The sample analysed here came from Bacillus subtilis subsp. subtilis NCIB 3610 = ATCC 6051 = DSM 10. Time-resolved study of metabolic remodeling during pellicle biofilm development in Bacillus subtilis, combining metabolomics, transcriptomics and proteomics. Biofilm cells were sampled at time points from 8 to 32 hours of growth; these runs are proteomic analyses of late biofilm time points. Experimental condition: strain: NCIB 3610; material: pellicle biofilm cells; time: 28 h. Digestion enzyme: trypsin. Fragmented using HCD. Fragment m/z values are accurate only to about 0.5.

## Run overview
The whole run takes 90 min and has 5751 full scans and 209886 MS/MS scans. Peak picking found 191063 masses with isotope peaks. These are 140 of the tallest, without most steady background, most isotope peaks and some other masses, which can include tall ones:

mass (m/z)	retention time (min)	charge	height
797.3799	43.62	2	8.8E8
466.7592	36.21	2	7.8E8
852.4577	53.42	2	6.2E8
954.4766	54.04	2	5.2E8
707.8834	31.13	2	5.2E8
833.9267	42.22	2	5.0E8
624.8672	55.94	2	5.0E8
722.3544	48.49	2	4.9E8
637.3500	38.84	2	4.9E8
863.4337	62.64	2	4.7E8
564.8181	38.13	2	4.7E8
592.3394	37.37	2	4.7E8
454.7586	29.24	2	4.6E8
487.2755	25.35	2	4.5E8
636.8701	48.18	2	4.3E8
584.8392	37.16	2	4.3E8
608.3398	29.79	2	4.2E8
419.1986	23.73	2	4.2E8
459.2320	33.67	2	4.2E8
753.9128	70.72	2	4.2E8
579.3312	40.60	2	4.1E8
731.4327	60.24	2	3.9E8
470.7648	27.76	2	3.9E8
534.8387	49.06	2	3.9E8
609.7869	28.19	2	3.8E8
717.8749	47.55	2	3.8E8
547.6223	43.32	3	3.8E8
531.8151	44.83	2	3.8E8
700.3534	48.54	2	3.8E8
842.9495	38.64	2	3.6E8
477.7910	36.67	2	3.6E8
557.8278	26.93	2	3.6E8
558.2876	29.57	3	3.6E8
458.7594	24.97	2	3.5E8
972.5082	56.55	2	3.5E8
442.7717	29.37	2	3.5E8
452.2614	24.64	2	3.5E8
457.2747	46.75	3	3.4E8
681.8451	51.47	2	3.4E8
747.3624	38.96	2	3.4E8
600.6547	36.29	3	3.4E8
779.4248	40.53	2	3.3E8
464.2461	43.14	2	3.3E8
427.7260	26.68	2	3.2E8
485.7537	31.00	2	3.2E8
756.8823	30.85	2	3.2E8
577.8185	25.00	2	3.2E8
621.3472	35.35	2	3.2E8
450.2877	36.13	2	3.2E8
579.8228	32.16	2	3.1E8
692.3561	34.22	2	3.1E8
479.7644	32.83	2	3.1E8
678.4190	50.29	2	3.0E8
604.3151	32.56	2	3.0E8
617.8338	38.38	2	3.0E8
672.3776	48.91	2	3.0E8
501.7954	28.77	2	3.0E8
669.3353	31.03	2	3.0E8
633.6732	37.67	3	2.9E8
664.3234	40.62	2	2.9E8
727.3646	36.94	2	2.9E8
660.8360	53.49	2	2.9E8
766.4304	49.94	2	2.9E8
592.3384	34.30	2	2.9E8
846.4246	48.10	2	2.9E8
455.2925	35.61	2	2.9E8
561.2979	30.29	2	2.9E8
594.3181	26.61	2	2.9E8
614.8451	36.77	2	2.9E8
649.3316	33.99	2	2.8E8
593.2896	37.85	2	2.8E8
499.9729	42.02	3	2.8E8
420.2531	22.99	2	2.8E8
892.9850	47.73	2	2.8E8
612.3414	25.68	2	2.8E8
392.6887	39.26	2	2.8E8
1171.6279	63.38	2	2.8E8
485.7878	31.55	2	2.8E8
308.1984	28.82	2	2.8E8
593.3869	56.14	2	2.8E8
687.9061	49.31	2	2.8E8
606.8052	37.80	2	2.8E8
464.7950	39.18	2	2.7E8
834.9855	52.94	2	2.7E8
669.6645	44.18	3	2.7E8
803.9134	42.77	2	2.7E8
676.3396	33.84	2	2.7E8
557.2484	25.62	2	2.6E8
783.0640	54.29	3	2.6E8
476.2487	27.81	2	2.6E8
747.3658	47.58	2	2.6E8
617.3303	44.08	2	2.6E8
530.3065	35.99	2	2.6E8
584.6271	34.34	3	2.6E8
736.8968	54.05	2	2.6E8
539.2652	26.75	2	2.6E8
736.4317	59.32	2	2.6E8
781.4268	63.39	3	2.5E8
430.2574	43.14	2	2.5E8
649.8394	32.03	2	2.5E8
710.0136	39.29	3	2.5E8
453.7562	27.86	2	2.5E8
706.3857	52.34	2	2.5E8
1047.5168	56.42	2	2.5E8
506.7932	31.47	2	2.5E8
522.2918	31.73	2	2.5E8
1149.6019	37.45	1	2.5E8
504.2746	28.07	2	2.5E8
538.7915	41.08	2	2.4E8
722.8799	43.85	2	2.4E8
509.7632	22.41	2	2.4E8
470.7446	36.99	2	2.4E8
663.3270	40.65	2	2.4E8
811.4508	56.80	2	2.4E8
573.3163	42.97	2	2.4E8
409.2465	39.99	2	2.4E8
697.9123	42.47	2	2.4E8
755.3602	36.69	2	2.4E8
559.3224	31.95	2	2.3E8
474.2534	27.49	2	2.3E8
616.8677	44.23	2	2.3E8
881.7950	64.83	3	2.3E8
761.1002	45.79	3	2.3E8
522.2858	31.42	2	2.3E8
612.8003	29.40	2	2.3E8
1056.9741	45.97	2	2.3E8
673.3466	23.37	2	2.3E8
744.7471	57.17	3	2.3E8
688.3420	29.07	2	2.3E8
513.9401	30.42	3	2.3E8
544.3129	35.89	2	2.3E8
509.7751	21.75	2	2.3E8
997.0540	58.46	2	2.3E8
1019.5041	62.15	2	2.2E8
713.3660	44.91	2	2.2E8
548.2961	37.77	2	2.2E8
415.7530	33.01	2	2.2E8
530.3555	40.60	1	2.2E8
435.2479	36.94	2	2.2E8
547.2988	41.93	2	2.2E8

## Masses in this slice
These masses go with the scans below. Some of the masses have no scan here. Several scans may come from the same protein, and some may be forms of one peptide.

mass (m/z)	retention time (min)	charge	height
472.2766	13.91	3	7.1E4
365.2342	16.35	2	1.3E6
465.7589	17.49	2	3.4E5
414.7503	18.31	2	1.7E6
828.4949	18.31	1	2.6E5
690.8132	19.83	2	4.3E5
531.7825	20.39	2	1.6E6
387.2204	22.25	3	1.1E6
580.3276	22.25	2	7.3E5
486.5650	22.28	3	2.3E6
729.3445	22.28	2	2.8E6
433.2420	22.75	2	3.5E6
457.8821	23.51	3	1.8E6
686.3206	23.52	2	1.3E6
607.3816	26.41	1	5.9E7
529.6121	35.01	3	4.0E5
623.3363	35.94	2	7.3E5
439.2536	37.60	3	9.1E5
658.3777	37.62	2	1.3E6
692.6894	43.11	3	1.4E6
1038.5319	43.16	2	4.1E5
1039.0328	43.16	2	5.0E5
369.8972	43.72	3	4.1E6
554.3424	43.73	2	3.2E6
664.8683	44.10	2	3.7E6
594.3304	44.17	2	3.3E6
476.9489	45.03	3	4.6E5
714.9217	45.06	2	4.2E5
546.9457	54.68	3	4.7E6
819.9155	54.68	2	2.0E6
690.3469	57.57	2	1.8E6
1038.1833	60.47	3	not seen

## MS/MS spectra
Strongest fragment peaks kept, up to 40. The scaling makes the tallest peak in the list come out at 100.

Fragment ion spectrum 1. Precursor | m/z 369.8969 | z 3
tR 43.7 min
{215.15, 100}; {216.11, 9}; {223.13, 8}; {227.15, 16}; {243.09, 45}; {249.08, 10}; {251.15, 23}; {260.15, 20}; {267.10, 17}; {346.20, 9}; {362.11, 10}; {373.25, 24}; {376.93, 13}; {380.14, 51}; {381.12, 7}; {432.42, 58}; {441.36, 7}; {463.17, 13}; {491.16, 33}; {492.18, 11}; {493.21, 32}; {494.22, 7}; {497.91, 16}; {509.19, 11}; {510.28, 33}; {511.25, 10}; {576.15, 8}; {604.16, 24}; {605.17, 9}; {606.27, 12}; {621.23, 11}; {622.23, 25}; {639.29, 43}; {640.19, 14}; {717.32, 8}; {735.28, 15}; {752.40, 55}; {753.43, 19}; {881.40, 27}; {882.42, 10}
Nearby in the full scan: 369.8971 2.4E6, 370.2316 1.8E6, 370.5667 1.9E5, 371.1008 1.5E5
Likeliest peptide: ILEIEHLLK (confidence 0.99)
Protein: Uncharacterized ABC transporter ATP-binding protein YurJ (yurJ, O32151)
Identified fragments:
227.15,b2
243.09,y2-NH3
260.15,y2
373.25,y3
376.93,y6^2
441.36,y7^2
497.91,y8^2
510.28,y4
511.25,y4 iso1
639.29,y5
640.19,y5 iso1
717.32,b6-H2O
735.28,b6
752.40,y6
753.43,y6 iso1
881.40,y7
882.42,y7 iso1

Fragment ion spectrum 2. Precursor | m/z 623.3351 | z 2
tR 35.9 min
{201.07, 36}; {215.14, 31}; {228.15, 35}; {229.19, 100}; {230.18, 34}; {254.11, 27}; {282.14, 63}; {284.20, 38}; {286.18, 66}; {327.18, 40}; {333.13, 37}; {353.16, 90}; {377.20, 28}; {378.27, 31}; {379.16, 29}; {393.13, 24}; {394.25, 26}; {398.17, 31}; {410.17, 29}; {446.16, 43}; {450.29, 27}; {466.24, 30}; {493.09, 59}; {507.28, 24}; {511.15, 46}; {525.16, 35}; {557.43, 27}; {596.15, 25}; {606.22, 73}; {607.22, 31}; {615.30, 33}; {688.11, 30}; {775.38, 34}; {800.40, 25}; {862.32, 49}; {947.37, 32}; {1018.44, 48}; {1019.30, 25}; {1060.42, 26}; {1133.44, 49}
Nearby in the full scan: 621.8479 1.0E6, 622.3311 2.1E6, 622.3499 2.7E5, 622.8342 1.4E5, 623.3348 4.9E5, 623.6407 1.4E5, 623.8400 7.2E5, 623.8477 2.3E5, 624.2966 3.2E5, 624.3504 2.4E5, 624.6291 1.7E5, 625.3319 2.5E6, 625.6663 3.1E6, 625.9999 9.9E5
Likeliest peptide: not identified

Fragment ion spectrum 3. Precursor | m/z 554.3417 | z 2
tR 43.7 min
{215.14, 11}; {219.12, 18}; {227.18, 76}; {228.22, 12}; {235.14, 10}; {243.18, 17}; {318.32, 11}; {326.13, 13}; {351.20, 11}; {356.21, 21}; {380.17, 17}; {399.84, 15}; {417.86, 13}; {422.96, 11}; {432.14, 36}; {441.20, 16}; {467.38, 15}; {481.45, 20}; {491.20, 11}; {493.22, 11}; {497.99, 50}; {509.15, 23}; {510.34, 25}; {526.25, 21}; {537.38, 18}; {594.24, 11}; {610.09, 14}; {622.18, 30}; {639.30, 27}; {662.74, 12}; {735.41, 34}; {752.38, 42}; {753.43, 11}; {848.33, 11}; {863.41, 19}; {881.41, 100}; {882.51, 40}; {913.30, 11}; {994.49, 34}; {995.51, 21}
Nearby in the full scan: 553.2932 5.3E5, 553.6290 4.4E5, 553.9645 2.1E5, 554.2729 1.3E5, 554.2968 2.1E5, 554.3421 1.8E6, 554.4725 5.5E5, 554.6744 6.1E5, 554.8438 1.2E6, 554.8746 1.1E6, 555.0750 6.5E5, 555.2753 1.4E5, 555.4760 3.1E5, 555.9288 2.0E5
Same neutral mass as scan 1, in a different charge state and at about the same time. Recurring here: scan 1's b2, b6, y4, y5, y6, y7 and y8^2.
Likeliest peptide: ILEIEHLLK (confidence 0.99)
Protein: Uncharacterized ABC transporter ATP-binding protein YurJ (yurJ, O32151)
Identified fragments:
227.18,b2
243.18,y2-NH3
356.21,b3
441.20,y7^2 or a4
481.45,b8^2
497.99,y8^2
510.34,y4
639.30,y5
735.41,b6
752.38,y6
753.43,y6 iso1
848.33,b7
863.41,y7-H2O
881.41,y7
882.51,y7 iso1
994.49,y8
995.51,y8 iso1

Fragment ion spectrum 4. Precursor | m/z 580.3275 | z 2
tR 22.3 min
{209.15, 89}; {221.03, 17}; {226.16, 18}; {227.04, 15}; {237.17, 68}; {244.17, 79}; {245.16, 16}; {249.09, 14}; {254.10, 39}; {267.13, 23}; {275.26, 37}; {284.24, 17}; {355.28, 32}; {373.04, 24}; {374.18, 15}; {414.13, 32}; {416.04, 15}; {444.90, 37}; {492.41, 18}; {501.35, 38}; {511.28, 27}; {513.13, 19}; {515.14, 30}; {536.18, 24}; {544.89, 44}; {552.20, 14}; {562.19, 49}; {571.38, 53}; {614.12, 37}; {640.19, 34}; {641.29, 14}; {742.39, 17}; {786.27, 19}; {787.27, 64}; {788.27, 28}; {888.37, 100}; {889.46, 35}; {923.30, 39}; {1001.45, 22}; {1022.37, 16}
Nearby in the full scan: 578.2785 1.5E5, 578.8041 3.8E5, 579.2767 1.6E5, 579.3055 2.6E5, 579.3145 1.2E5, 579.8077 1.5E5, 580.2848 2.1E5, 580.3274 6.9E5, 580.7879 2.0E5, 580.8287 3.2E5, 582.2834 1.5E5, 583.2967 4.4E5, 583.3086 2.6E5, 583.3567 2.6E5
Likeliest peptide: ASLTFEHVKK (confidence 0.99)
Protein: Uncharacterized ABC transporter ATP-binding protein YurJ (yurJ, O32151)
Identified fragments:
244.17,a3
254.10,b3-H2O
275.26,y2
373.04,b4
444.90,y7^2
501.35,y8^2
511.28,y4
544.89,y9^2
571.38,parent-H2O^2
640.19,y5
641.29,y5 iso1
786.27,b7
787.27,y6
788.27,y6 iso1
888.37,y7
889.46,y7 iso1
1001.45,y8

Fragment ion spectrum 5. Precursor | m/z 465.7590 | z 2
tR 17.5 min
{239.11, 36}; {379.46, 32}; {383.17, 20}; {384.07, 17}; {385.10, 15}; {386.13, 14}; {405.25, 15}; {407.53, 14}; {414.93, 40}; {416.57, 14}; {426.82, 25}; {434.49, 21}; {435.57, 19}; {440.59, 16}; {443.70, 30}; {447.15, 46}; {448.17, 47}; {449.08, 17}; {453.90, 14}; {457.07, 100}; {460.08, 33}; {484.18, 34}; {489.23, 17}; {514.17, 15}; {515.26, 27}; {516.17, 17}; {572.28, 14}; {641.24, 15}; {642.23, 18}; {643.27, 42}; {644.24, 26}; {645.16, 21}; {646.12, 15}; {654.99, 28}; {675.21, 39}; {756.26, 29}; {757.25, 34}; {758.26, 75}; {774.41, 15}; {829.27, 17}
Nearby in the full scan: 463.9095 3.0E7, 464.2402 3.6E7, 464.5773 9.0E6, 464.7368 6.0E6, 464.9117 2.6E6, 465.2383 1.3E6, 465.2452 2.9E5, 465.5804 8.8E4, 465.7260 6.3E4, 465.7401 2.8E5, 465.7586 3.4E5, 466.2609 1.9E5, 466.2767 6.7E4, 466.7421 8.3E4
Likeliest peptide: VRLDGNTR (confidence 0.85)
Protein: Uncharacterized ABC transporter ATP-binding protein YurJ (yurJ, O32151)
Identified fragments:
239.11,b2-NH3
447.15,y4
484.18,b4
675.21,y6
756.26,b7

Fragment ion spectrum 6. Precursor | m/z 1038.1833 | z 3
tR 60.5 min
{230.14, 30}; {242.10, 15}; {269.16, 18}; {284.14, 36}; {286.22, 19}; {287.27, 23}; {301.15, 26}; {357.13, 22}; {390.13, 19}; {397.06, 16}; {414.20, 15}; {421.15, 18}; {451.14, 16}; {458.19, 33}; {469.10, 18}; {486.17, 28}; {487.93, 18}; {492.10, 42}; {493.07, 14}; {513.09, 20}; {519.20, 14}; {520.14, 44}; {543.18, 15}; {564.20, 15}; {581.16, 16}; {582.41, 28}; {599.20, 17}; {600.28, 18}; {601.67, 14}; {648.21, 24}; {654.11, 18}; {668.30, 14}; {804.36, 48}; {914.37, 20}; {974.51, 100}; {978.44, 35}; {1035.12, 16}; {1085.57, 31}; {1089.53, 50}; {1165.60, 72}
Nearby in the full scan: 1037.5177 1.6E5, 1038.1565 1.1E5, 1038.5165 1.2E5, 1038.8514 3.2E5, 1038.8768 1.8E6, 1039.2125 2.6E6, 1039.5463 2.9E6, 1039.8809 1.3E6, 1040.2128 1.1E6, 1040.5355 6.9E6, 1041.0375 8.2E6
Likeliest peptide: unidentified

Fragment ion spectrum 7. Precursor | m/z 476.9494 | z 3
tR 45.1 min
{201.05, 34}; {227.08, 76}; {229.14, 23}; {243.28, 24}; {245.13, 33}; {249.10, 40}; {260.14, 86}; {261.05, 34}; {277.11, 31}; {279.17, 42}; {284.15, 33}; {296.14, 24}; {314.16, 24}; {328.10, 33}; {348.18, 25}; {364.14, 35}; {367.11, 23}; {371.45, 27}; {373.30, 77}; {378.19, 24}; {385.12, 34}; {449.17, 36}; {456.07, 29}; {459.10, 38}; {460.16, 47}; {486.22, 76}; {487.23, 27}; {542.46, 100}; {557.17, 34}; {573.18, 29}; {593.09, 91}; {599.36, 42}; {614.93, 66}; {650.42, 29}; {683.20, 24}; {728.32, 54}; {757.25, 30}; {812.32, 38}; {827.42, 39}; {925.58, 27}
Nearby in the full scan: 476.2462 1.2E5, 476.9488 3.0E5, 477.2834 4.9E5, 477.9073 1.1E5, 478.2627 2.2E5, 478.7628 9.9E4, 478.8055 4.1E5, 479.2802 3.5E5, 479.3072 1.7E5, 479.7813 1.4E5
Likeliest peptide: EDTGAKVELLLLK (confidence 0.99)
Protein: S-adenosylmethionine:tRNA ribosyltransferase-isomerase (queA, O32054)
Identified fragments:
245.13,b2
260.14,y2
373.30,y3
456.07,b5-H2O
486.22,y4
487.23,y4 iso1
542.46,y10^2
593.09,y11^2
599.36,y5
650.42,y12^2
683.20,b7-H2O
728.32,y6
827.42,y7

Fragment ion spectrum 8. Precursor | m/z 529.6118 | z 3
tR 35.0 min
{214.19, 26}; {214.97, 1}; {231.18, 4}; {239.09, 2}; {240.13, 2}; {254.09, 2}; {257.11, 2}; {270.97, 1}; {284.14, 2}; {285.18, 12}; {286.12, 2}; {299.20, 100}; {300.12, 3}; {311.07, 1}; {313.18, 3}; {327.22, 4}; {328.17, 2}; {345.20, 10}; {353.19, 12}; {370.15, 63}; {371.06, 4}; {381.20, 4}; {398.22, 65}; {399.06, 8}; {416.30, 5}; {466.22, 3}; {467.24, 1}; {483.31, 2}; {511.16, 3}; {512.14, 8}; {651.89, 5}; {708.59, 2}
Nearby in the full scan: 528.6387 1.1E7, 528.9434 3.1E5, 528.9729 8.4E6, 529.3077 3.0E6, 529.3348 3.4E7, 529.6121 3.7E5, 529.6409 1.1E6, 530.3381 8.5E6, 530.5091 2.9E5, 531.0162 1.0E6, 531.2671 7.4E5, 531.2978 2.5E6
Likeliest peptide: no reliable match

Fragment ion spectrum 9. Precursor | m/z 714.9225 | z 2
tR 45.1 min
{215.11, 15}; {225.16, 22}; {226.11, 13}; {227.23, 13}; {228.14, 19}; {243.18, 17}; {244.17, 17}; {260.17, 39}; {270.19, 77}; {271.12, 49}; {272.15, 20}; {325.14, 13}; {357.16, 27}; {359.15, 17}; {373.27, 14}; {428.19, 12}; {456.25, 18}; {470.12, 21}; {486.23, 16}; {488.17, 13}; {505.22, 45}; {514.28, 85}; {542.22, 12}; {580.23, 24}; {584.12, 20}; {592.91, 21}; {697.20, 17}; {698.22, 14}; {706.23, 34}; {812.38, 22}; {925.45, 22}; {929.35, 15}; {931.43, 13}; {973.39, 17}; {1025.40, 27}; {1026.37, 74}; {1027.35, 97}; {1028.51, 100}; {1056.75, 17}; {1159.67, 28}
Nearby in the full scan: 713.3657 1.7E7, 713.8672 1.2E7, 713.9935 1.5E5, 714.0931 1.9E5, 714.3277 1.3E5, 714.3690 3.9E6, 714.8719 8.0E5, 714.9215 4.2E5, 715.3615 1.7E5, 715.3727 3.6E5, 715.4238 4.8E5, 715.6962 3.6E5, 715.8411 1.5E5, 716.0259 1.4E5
The same neutral mass as scan 7, in a different charge state and at about the same time. Recurring here: scan 7's y2, y3, y4 and y11^2.
Likeliest peptide: EDTGAKVELLLLK (confidence 0.98)
Protein: S-adenosylmethionine:tRNA ribosyltransferase-isomerase (queA, O32054)
Identified fragments:
243.18,y2-NH3
260.17,y2
373.27,y3
456.25,b5-H2O
486.23,y4
514.28,y9^2
584.12,y11-H2O^2 or b6-H2O
592.91,y11^2
706.23,parent-H2O^2
812.38,b8-H2O
925.45,b9-H2O
1026.37,y9
1056.75,b10

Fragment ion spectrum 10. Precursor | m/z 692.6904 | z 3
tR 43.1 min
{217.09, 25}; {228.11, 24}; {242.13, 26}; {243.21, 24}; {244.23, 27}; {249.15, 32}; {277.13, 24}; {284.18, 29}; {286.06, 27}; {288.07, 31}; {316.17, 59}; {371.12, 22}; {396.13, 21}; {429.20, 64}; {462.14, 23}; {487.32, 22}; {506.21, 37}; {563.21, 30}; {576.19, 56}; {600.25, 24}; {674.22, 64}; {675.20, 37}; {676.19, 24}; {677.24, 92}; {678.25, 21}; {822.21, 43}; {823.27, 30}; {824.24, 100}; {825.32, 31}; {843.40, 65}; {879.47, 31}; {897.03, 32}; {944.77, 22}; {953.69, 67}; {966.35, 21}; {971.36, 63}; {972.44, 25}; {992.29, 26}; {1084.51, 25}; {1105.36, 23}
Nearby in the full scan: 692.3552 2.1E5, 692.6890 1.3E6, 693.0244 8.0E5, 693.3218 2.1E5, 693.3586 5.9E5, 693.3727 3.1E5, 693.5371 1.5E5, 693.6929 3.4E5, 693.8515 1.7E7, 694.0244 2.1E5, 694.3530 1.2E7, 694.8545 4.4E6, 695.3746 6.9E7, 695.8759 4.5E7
Likeliest peptide: GIIEQQHGELFFTNSSIR (confidence 0.99)
Protein: Uncharacterized ABC transporter ATP-binding protein YurJ (yurJ, O32151)
Identified fragments:
284.18,b3
288.07,y2
396.13,b4-NH3
462.14,y4
576.19,y5
677.24,y6
678.25,y6 iso1
824.24,y7
825.32,y7 iso1
897.03,y15^2
953.69,y16^2
971.36,y8
972.44,y8 iso1
992.29,b9
1084.51,y9
1105.36,b10

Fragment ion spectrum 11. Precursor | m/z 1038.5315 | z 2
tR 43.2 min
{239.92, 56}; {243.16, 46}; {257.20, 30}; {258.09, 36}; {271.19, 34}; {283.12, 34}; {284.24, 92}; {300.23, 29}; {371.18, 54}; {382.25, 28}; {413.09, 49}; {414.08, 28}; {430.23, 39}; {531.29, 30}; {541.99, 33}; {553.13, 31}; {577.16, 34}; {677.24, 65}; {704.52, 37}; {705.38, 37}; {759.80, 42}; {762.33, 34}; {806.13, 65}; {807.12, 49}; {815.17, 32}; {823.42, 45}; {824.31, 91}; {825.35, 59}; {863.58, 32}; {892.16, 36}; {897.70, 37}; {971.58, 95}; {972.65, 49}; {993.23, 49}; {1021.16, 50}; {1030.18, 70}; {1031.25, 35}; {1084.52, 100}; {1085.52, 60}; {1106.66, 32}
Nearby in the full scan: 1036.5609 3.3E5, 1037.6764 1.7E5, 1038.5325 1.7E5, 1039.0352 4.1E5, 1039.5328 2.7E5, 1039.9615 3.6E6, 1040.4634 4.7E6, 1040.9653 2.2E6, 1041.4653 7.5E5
Same neutral mass as scan 10, in a different charge state and at about the same time. Recurring here: scan 10's b3, y6, y7 and y9.
Likeliest peptide: GIIEQQHGELFFTNSSIR (confidence 0.99)
Protein: Uncharacterized ABC transporter ATP-binding protein YurJ (yurJ, O32151)
Identified fragments:
284.24,b3
413.09,b4
677.24,y6
704.52,y12^2
824.31,y7
825.35,y7 iso1
1084.52,y9
1085.52,y9 iso1

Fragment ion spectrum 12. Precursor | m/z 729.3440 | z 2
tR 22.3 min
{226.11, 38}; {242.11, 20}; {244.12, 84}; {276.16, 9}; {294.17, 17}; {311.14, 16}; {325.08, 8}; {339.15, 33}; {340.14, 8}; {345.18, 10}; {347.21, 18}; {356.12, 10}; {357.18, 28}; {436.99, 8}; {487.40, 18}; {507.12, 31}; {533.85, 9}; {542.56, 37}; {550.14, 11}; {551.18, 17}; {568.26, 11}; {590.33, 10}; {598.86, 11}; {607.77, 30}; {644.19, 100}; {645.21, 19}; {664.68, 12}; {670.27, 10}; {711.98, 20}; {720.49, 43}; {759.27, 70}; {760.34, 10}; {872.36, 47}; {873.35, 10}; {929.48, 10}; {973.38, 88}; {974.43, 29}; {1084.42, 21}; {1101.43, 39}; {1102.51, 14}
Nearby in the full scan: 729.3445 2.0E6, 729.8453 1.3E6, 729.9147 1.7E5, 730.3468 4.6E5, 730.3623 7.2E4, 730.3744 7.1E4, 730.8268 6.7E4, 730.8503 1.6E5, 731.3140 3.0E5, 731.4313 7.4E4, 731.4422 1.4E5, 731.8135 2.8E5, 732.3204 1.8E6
Likeliest peptide: ENLQTIDHC[+57.0215]ATR (confidence 0.99)
Protein: PTS system N-acetylglucosamine-specific EIICB component (nagP, O34521)
Identified fragments:
226.11,b2-H2O
244.12,b2
276.16,y2
339.15,b3-H2O
347.21,y3
357.18,b3
436.99,y7^2
487.40,y8^2
507.12,y4
551.18,y9^2
568.26,b5-H2O
598.86,y10-H2O^2
607.77,y10^2
644.19,y5
645.21,y5 iso1
720.49,parent-H2O^2
759.27,y6
760.34,y6 iso1
872.36,y7
873.35,y7 iso1
973.38,y8
974.43,y8 iso1
1084.42,y9-NH3
1101.43,y9
1102.51,y9 iso1

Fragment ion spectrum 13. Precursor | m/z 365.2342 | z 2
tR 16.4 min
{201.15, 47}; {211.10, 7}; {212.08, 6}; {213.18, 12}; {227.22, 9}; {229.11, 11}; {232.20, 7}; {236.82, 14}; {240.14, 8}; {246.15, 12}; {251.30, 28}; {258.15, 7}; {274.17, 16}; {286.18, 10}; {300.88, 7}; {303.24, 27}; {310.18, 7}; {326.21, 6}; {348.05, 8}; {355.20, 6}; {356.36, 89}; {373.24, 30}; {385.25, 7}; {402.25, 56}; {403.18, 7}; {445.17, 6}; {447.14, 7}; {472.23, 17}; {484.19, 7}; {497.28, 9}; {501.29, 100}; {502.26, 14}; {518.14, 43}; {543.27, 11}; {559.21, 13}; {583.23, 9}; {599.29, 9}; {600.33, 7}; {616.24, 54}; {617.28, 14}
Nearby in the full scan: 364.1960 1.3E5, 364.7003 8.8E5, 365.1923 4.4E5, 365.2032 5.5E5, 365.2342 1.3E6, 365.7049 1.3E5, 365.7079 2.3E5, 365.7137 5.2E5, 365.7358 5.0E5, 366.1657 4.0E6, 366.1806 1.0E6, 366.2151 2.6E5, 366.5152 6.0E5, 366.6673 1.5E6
Likeliest peptide: AGAKGVVK (confidence 0.50)
Protein: PTS system N-acetylglucosamine-specific EIICB component (nagP, O34521), if the peptide is right
Identified fragments:
229.11,y2-NH3
246.15,y2
310.18,b4-H2O
356.36,parent-H2O^2
402.25,y4
403.18,y4 iso1
484.19,b6
583.23,b7

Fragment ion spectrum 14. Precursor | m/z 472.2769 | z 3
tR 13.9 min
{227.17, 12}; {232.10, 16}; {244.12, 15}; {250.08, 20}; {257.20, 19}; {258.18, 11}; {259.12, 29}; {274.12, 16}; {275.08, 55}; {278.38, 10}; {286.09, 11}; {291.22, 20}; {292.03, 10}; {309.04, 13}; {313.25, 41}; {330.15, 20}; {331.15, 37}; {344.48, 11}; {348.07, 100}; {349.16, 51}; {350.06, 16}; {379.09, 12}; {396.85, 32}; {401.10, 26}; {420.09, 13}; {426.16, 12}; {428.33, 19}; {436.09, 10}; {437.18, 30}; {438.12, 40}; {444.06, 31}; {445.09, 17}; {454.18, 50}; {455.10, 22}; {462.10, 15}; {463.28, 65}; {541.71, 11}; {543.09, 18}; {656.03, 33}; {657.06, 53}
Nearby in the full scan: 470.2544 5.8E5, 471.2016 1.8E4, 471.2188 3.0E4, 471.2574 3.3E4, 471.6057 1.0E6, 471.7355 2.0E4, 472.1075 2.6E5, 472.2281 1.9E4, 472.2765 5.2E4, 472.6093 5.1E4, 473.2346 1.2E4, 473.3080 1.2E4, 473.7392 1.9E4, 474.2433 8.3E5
Likeliest peptide: not identified

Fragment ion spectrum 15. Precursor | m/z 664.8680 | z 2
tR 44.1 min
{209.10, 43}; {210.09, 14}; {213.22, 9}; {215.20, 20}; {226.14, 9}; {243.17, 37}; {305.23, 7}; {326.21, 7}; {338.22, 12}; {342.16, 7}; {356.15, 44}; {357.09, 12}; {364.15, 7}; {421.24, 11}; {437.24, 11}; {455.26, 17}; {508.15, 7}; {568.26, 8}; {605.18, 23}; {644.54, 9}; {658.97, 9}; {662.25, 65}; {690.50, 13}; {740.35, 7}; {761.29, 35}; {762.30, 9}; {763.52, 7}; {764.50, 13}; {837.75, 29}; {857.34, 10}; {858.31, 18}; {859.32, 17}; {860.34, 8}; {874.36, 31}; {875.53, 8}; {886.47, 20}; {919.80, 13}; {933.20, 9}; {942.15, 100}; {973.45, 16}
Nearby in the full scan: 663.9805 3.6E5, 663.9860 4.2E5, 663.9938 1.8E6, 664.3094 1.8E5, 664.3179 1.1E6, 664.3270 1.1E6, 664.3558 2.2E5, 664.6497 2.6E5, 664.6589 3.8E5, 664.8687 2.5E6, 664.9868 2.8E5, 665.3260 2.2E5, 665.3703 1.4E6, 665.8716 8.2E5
Likeliest peptide: ELLVLVGPSGC[+57.0215]GK (confidence 0.99)
Protein: Uncharacterized ABC transporter ATP-binding protein YurJ (yurJ, O32151)
Identified fragments:
215.20,a2
243.17,b2
338.22,b3-H2O
356.15,b3
357.09,b3 iso1
364.15,y3
421.24,y4
437.24,b4-H2O
455.26,b4
508.15,y5
568.26,b5
605.18,y6
662.25,y7
761.29,y8
762.30,y8 iso1
857.34,y9-NH3
874.36,y9
875.53,y9 iso1
973.45,y10

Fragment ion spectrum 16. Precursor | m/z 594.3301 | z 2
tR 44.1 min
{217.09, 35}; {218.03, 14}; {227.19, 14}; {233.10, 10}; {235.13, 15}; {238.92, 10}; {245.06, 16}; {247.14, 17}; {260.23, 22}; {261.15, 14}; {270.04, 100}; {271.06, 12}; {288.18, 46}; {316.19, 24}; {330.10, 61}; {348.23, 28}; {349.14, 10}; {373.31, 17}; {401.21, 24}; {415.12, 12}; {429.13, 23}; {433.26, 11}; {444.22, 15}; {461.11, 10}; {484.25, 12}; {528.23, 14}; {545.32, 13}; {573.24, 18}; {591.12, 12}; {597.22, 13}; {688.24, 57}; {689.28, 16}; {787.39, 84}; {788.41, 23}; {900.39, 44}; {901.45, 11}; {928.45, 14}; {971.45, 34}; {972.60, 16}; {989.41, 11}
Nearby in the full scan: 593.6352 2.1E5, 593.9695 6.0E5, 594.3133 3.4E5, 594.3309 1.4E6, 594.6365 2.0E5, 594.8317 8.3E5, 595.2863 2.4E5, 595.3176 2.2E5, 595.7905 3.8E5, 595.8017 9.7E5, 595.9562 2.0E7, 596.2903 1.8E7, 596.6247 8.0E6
Likeliest peptide: DTALVDEALLK (confidence 0.99)
Protein: PTS system N-acetylglucosamine-specific EIICB component (nagP, O34521)
Identified fragments:
217.09,b2
260.23,y2
270.04,b3-H2O
288.18,b3
373.31,y3
401.21,b4
444.22,y4
573.24,y5
597.22,b6-H2O
688.24,y6
689.28,y6 iso1
787.39,y7
788.41,y7 iso1
900.39,y8
901.45,y8 iso1
928.45,b9
971.45,y9
972.60,y9 iso1

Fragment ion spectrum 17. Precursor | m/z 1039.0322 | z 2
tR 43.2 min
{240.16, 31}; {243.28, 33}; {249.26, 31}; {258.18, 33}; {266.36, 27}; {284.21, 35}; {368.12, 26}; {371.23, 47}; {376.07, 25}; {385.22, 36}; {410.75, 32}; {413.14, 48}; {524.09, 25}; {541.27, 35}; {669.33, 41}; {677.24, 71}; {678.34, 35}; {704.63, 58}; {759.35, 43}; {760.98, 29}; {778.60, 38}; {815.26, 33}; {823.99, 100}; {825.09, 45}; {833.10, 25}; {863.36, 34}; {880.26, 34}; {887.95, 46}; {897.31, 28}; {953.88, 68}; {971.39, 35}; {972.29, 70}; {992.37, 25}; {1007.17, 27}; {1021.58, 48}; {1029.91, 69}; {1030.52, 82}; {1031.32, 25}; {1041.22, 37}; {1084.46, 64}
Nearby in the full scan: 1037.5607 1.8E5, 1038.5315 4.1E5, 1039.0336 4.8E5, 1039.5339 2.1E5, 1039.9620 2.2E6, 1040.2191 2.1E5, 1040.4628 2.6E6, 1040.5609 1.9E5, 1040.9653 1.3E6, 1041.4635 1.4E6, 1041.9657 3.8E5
Likeliest peptide: GIIEQQHGELFFTNSSIR picked at isotope +1 (confidence 0.98)
Protein: Uncharacterized ABC transporter ATP-binding protein YurJ (yurJ, O32151)
Identified fragments:
284.21,b3
413.14,b4
524.09,b5-NH3
541.27,b5
669.33,b6
677.24,y6
678.34,y6 iso1
863.36,b8
897.31,y15^2
953.88,y16^2
971.39,y8
992.37,b9
1084.46,y9

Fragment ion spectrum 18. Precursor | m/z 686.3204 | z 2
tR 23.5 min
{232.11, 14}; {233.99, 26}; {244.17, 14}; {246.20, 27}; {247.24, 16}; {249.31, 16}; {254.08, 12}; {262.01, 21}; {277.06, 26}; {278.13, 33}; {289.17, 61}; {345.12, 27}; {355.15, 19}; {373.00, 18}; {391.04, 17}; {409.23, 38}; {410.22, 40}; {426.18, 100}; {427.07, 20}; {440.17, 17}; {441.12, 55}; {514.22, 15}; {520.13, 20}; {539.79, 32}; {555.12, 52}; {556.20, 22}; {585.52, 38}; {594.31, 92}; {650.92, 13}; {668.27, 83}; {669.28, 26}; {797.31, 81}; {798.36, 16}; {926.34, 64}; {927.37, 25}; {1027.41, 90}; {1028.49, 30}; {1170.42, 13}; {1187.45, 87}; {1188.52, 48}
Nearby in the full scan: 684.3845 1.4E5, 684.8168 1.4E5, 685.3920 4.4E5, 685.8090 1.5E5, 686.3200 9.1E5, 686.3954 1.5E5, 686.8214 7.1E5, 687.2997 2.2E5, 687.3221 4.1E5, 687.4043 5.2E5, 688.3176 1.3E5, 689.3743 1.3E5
Likeliest peptide: AIC[+57.0215]TEELEHGGR (confidence 0.99)
Protein: S-adenosylmethionine:tRNA ribosyltransferase-isomerase (queA, O32054)
Identified fragments:
232.11,y2
289.17,y3
345.12,b3
426.18,y4
427.07,y4 iso1
514.22,y9^2
555.12,y5
556.20,y5 iso1
594.31,y10^2
650.92,y11^2
668.27,y6
669.28,y6 iso1
797.31,y7
798.36,y7 iso1
926.34,y8
927.37,y8 iso1
1027.41,y9
1028.49,y9 iso1
1170.42,y10-NH3
1187.45,y10
1188.52,y10 iso1

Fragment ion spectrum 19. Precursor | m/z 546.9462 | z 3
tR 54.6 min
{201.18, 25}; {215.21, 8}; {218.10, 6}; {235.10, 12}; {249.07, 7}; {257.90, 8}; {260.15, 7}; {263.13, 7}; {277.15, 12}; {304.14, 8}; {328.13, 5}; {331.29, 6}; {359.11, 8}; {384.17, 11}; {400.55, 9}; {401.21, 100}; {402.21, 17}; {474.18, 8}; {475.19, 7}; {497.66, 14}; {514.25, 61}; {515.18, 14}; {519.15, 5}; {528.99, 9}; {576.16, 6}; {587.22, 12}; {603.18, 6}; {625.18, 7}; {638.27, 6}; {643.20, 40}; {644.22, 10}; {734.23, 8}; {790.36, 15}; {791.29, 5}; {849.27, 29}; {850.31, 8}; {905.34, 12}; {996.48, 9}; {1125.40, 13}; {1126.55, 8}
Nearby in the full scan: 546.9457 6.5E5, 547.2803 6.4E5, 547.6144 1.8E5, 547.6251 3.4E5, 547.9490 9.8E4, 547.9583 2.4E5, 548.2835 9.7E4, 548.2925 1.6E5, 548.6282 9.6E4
Likeliest peptide: MKVDLFDFELPER (confidence 0.99)
Protein: S-adenosylmethionine:tRNA ribosyltransferase-isomerase (queA, O32054)
Identified fragments:
201.18,y3^2
257.90,y4^2
260.15,b2
304.14,y2
331.29,a3
359.11,b3
384.17,y3-NH3
401.21,y3
402.21,y3 iso1
474.18,b4
514.25,y4
515.18,y4 iso1
587.22,b5
625.18,y5-H2O
643.20,y5
644.22,y5 iso1
734.23,b6
790.36,y6
791.29,y6 iso1
849.27,b7
850.31,b7 iso1
905.34,y7
996.48,b8
1125.40,b9
1126.55,b9 iso1

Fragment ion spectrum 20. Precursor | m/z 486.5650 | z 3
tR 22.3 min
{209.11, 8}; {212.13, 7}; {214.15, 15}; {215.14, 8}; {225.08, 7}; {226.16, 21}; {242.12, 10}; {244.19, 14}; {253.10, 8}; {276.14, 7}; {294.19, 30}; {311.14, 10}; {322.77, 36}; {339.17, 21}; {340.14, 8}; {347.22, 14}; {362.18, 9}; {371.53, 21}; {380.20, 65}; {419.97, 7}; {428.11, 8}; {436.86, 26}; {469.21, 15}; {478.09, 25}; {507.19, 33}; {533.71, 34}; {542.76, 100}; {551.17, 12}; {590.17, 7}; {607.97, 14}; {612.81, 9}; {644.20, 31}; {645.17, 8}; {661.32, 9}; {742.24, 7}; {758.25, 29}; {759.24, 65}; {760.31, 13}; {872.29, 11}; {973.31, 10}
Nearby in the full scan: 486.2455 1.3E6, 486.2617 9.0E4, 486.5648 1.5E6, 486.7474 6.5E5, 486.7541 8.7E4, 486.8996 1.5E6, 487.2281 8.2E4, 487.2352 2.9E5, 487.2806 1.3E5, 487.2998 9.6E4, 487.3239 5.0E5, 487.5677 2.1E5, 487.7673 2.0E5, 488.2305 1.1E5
Same neutral mass as scan 12, in a different charge state and at about the same time. Shared peaks include that scan's y4, y5, y6, y7, y7^2, y8, y9^2 and y10^2.
Likeliest peptide: ENLQTIDHC[+57.0215]ATR (confidence 0.99)
Protein: PTS system N-acetylglucosamine-specific EIICB component (nagP, O34521)
Identified fragments:
276.14,y2
322.77,y5^2
339.17,b3-H2O
347.22,y3
380.20,y6^2
428.11,y7-NH3^2 or y7-H2O^2
436.86,y7^2
507.19,y4
551.17,y9^2
607.97,y10^2
644.20,y5
645.17,y5 iso1
742.24,y6-NH3
759.24,y6
760.31,y6 iso1
872.29,y7
973.31,y8

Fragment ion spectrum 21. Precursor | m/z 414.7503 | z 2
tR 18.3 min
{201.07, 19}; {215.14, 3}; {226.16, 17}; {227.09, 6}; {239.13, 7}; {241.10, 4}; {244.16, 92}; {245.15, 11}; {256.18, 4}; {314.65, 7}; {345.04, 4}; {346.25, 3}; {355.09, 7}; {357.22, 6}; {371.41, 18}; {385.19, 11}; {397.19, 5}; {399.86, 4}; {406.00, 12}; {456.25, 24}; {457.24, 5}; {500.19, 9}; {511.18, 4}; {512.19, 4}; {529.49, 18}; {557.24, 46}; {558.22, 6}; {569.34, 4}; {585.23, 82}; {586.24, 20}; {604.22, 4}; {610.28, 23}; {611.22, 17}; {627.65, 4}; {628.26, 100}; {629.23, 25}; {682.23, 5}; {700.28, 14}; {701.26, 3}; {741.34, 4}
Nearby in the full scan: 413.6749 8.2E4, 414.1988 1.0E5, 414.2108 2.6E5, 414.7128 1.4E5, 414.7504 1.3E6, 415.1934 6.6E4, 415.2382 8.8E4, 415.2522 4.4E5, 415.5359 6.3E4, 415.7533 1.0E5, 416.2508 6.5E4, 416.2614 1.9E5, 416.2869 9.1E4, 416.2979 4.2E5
Likeliest peptide: SIVREPK (confidence 0.99)
Protein: Uncharacterized ABC transporter ATP-binding protein YurJ (yurJ, O32151)
Identified fragments:
201.07,b2
226.16,y2-H2O
244.16,y2
314.65,y5^2
355.09,y3-H2O
371.41,y6^2
406.00,parent-H2O^2
456.25,b4
457.24,b4 iso1
511.18,y4-H2O
512.19,y4-NH3
585.23,b5
586.24,b5 iso1
610.28,y5-H2O
628.26,y5
629.23,y5 iso1
682.23,b6
741.34,y6

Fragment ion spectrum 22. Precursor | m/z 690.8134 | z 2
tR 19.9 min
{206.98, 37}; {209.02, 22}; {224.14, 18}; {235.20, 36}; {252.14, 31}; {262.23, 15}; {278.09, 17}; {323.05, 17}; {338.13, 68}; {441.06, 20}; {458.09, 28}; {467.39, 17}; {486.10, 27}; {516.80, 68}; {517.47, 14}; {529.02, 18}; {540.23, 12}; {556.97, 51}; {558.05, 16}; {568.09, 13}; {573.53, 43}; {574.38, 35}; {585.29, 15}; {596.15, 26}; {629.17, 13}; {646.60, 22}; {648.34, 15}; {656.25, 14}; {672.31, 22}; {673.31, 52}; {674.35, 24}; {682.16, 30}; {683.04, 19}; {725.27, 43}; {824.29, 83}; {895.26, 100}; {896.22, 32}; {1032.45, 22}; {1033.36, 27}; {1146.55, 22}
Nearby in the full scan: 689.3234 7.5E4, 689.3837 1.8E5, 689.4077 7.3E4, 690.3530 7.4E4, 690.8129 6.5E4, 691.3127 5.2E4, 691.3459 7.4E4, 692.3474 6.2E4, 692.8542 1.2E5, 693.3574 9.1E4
Likeliest peptide: AYNHAVEEEYR (confidence 0.99)
Protein: S-adenosylmethionine:tRNA ribosyltransferase-isomerase (queA, O32054)
Identified fragments:
206.98,a2
235.20,b2
338.13,y2
458.09,a4
467.39,y3
486.10,b4
516.80,y8^2
540.23,b5-NH3
556.97,b5
558.05,b5 iso1
573.53,y9^2
596.15,y4
656.25,b6
725.27,y5
824.29,y6
895.26,y7
896.22,y7 iso1
1032.45,y8
1146.55,y9

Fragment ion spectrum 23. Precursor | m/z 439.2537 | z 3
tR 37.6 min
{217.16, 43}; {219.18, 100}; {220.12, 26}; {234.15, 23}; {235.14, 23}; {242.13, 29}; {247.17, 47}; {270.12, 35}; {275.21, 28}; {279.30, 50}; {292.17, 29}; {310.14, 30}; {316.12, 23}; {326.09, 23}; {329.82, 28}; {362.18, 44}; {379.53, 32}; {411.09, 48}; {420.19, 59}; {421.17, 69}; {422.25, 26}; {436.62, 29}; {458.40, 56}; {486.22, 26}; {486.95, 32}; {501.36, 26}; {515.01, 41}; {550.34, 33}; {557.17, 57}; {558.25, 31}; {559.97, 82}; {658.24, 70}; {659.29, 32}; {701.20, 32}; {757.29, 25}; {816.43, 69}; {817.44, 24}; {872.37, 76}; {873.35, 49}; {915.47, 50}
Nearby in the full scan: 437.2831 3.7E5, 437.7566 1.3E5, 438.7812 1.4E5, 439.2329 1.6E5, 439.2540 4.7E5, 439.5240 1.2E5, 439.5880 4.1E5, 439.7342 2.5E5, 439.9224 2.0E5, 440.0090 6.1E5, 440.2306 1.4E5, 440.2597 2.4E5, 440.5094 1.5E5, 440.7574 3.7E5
Relative to scan 16, this peptide measures about 128.09 Da heavier. Recurring here: scan 16's b2. Moved by the same mass: scan 16's y3 to 501.36 (y4 here), y6 to 816.43 (y7 here), y7 to 915.47 (y8 here).
Likeliest peptide: DTALVDEALLKK (confidence 0.99)
Protein: PTS system N-acetylglucosamine-specific EIICB component (nagP, O34521)
Identified fragments:
217.16,b2
275.21,y2
458.40,y8^2
501.36,y4
515.01,y9^2
550.34,y10^2
816.43,y7
817.44,y7 iso1
915.47,y8

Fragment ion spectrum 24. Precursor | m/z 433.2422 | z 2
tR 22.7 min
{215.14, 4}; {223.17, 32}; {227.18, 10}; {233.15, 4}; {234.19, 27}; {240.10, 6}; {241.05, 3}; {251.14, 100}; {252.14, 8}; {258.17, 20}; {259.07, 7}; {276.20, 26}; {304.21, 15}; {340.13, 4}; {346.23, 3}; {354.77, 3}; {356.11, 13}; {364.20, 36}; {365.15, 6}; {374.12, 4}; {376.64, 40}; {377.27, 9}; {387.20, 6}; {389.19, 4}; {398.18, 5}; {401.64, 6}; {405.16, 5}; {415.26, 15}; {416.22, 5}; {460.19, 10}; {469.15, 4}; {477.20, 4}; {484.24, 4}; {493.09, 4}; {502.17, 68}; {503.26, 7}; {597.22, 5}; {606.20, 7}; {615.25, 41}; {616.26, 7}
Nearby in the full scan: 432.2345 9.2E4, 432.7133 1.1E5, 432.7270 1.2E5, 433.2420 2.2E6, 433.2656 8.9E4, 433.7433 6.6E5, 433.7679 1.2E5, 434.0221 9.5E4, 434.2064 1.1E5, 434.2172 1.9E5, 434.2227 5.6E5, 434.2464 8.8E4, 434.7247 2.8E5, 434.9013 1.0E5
Likeliest peptide: LHIPEEK (confidence 0.95)
Protein: Uncharacterized ABC transporter ATP-binding protein YurJ (yurJ, O32151) (or a close relative)
Identified fragments:
223.17,a2
233.15,b2-H2O
251.14,b2
258.17,y2-H2O
276.20,y2
346.23,b3-H2O
364.20,b3
365.15,b3 iso1
376.64,y6^2
387.20,y3-H2O
405.16,y3
484.24,y4-H2O
502.17,y4
503.26,y4 iso1
597.22,y5-H2O
615.25,y5
616.26,y5 iso1

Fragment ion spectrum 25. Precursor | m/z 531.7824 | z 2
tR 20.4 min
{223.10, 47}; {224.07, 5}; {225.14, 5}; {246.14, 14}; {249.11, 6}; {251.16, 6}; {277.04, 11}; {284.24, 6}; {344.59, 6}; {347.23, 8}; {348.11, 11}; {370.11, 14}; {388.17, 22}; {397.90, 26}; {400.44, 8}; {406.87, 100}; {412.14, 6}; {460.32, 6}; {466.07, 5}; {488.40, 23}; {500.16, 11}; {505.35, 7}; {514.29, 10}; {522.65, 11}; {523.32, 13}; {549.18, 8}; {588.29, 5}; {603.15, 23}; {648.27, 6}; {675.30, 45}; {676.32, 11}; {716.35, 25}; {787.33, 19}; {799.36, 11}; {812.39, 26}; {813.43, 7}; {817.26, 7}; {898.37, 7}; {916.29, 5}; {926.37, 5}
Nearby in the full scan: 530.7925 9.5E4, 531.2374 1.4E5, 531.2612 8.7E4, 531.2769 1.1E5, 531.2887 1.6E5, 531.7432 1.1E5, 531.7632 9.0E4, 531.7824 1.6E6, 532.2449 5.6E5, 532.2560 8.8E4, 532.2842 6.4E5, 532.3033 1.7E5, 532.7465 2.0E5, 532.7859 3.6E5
Likeliest peptide: SYHSQLTVK (confidence 0.99)
Protein: Uncharacterized ABC transporter ATP-binding protein YurJ (yurJ, O32151)
Identified fragments:
223.10,a2
246.14,y2
251.16,b2
347.23,y3
370.11,b3-H2O
388.17,b3
397.90,y7-H2O^2
406.87,y7^2
460.32,y4
488.40,y8^2
522.65,parent-H2O^2
588.29,y5
603.15,b5
675.30,y6
676.32,y6 iso1
716.35,b6
799.36,b7-H2O
812.39,y7
813.43,y7 iso1
817.26,b7
898.37,b8-H2O
916.29,b8

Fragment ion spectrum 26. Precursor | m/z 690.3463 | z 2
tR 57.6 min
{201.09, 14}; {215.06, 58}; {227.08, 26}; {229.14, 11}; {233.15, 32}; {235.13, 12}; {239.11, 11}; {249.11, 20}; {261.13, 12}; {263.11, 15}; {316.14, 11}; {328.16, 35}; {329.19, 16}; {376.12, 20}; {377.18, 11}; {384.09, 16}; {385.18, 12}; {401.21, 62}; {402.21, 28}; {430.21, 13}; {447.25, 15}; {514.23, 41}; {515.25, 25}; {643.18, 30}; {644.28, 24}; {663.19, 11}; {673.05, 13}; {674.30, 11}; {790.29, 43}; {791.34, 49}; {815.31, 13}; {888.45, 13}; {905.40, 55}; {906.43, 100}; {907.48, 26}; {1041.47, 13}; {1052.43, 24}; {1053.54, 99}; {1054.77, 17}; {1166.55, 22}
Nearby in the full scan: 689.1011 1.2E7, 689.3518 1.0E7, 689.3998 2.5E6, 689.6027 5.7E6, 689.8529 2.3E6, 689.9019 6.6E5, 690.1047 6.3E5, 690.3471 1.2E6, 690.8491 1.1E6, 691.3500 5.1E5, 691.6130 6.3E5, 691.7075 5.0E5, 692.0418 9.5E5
Against scan 19, the neutral mass is about 259.14 Da lighter. Recurring here: that scan's y3, y4, y5, y6 and y7. Moved by the same mass: scan 19's b4 to 215.06 (b2 here), b5 to 328.16 (b3 here).
Likeliest peptide: VDLFDFELPER (confidence 0.99)
Protein: S-adenosylmethionine:tRNA ribosyltransferase-isomerase (queA, O32054)
Identified fragments:
215.06,b2
328.16,b3
384.09,y3-NH3
401.21,y3
447.25,a4
514.23,y4
643.18,y5
790.29,y6
888.45,y7-NH3
905.40,y7
1052.43,y8

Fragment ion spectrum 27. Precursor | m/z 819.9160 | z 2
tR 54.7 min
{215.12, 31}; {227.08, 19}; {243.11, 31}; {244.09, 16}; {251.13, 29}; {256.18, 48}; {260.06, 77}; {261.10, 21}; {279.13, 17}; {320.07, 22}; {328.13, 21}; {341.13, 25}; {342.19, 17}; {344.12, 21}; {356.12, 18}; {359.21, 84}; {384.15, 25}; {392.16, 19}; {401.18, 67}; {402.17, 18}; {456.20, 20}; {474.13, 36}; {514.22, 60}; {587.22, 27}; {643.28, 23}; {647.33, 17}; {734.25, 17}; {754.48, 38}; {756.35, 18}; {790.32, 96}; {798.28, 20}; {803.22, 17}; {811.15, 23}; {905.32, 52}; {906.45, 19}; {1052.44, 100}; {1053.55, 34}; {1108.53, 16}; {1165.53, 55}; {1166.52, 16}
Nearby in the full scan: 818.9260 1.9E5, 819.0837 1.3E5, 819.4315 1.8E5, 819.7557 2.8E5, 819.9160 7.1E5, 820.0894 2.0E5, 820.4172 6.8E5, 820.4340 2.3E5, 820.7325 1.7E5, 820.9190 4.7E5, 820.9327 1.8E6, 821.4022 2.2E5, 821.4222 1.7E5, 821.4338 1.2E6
Same neutral mass as scan 19, in a different charge state and at about the same time. The peaks in common include that scan's b4, b5, b6, y3, y4, y5, y6 and y7.
Likeliest peptide: MKVDLFDFELPER (confidence 0.99)
Protein: S-adenosylmethionine:tRNA ribosyltransferase-isomerase (queA, O32054)
Identified fragments:
243.11,b2-NH3
260.06,b2
341.13,b3-H2O
359.21,b3
384.15,y3-NH3
401.18,y3
402.17,y3 iso1
456.20,b4-H2O
474.13,b4
514.22,y4
587.22,b5
643.28,y5
734.25,b6
754.48,y12^2
790.32,y6
811.15,parent-H2O^2
905.32,y7
906.45,y7 iso1
1052.44,y8
1053.55,y8 iso1
1165.53,y9
1166.52,y9 iso1

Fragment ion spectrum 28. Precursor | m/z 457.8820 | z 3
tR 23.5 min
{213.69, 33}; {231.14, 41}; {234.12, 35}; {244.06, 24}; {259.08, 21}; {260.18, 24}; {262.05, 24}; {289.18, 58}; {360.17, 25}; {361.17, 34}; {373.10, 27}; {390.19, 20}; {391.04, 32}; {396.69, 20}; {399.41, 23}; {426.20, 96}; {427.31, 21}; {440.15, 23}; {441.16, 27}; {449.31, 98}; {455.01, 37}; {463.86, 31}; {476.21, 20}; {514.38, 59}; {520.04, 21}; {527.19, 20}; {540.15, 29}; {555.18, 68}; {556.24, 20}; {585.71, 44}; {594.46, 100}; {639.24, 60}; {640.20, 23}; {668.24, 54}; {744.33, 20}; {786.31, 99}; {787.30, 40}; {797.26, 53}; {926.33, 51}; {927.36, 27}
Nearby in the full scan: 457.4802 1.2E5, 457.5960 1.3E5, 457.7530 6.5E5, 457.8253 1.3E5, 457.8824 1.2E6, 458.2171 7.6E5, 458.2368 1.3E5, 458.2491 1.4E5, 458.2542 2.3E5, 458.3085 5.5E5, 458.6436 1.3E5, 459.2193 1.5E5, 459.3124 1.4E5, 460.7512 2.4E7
The same neutral mass as scan 18, at another charge and at about the same time. The peaks in common include scan 18's y3, y4, y5, y6, y7, y8, y9^2 and y10^2.
Likeliest peptide: AIC[+57.0215]TEELEHGGR (confidence 0.99)
Protein: S-adenosylmethionine:tRNA ribosyltransferase-isomerase (queA, O32054)
Identified fragments:
213.69,y4^2
289.18,y3
390.19,y7-H2O^2
396.69,y10^3
399.41,y7^2
426.20,y4
427.31,y4 iso1
463.86,y8^2
514.38,y9^2
555.18,y5
556.24,y5 iso1
594.46,y10^2
668.24,y6
797.26,y7
926.33,y8
927.36,y8 iso1

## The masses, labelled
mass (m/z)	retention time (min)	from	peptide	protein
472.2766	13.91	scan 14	unknown	-
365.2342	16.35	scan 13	AGAKGVVK (only a guess)	nagP, if the peptide is right
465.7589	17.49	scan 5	VRLDGNTR	yurJ
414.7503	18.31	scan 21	SIVREPK	yurJ
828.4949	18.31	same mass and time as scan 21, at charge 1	SIVREPK	yurJ
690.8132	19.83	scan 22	AYNHAVEEEYR	queA
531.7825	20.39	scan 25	SYHSQLTVK	yurJ
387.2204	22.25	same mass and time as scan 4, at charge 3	ASLTFEHVKK	yurJ
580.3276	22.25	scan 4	ASLTFEHVKK	yurJ
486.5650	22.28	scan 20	ENLQTIDHC[+57.0215]ATR	nagP
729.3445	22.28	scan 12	ENLQTIDHC[+57.0215]ATR	nagP
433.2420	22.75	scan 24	LHIPEEK	yurJ (or a close relative)
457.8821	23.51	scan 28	AIC[+57.0215]TEELEHGGR	queA
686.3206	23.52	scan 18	AIC[+57.0215]TEELEHGGR	queA
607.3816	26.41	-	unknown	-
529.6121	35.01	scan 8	unknown	-
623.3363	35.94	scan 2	unknown	-
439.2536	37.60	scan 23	DTALVDEALLKK	nagP
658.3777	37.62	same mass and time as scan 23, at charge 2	DTALVDEALLKK	nagP
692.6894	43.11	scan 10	GIIEQQHGELFFTNSSIR	yurJ
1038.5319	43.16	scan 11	GIIEQQHGELFFTNSSIR	yurJ
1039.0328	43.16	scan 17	GIIEQQHGELFFTNSSIR picked at isotope +1	yurJ
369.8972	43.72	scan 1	ILEIEHLLK	yurJ
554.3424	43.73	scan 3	ILEIEHLLK	yurJ
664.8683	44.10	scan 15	ELLVLVGPSGC[+57.0215]GK	yurJ
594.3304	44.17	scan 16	DTALVDEALLK	nagP
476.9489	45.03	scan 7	EDTGAKVELLLLK	queA
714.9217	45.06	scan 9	EDTGAKVELLLLK	queA
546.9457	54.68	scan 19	MKVDLFDFELPER	queA
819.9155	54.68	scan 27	MKVDLFDFELPER	queA
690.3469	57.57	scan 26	VDLFDFELPER	queA
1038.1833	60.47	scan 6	unknown	-

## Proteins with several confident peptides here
- Scans 1, 3, 4, 5, 10, 11, 15, 17, 21, 24 and 25: 8 peptides of Uncharacterized ABC transporter ATP-binding protein YurJ (yurJ, O32151). These scans cover residues 2-20, 30-42, 120-128, 147-153, 244-268 and 332-339 of its 367 residues. 1 of the peptides could also come from a close relative.
- Scans 7, 9, 18, 19, 22, 26, 27 and 28: 5 peptides of S-adenosylmethionine:tRNA ribosyltransferase-isomerase (queA, O32054). These scans cover residues 1-13, 73-85, 117-128 and 321-331 of its 342 residues.
- Scans 12, 16, 20 and 23: 3 peptides of PTS system N-acetylglucosamine-specific EIICB component (nagP, O34521). These scans cover residues 389-400 and 407-418 of its 452 residues. Scan 13 may belong here too.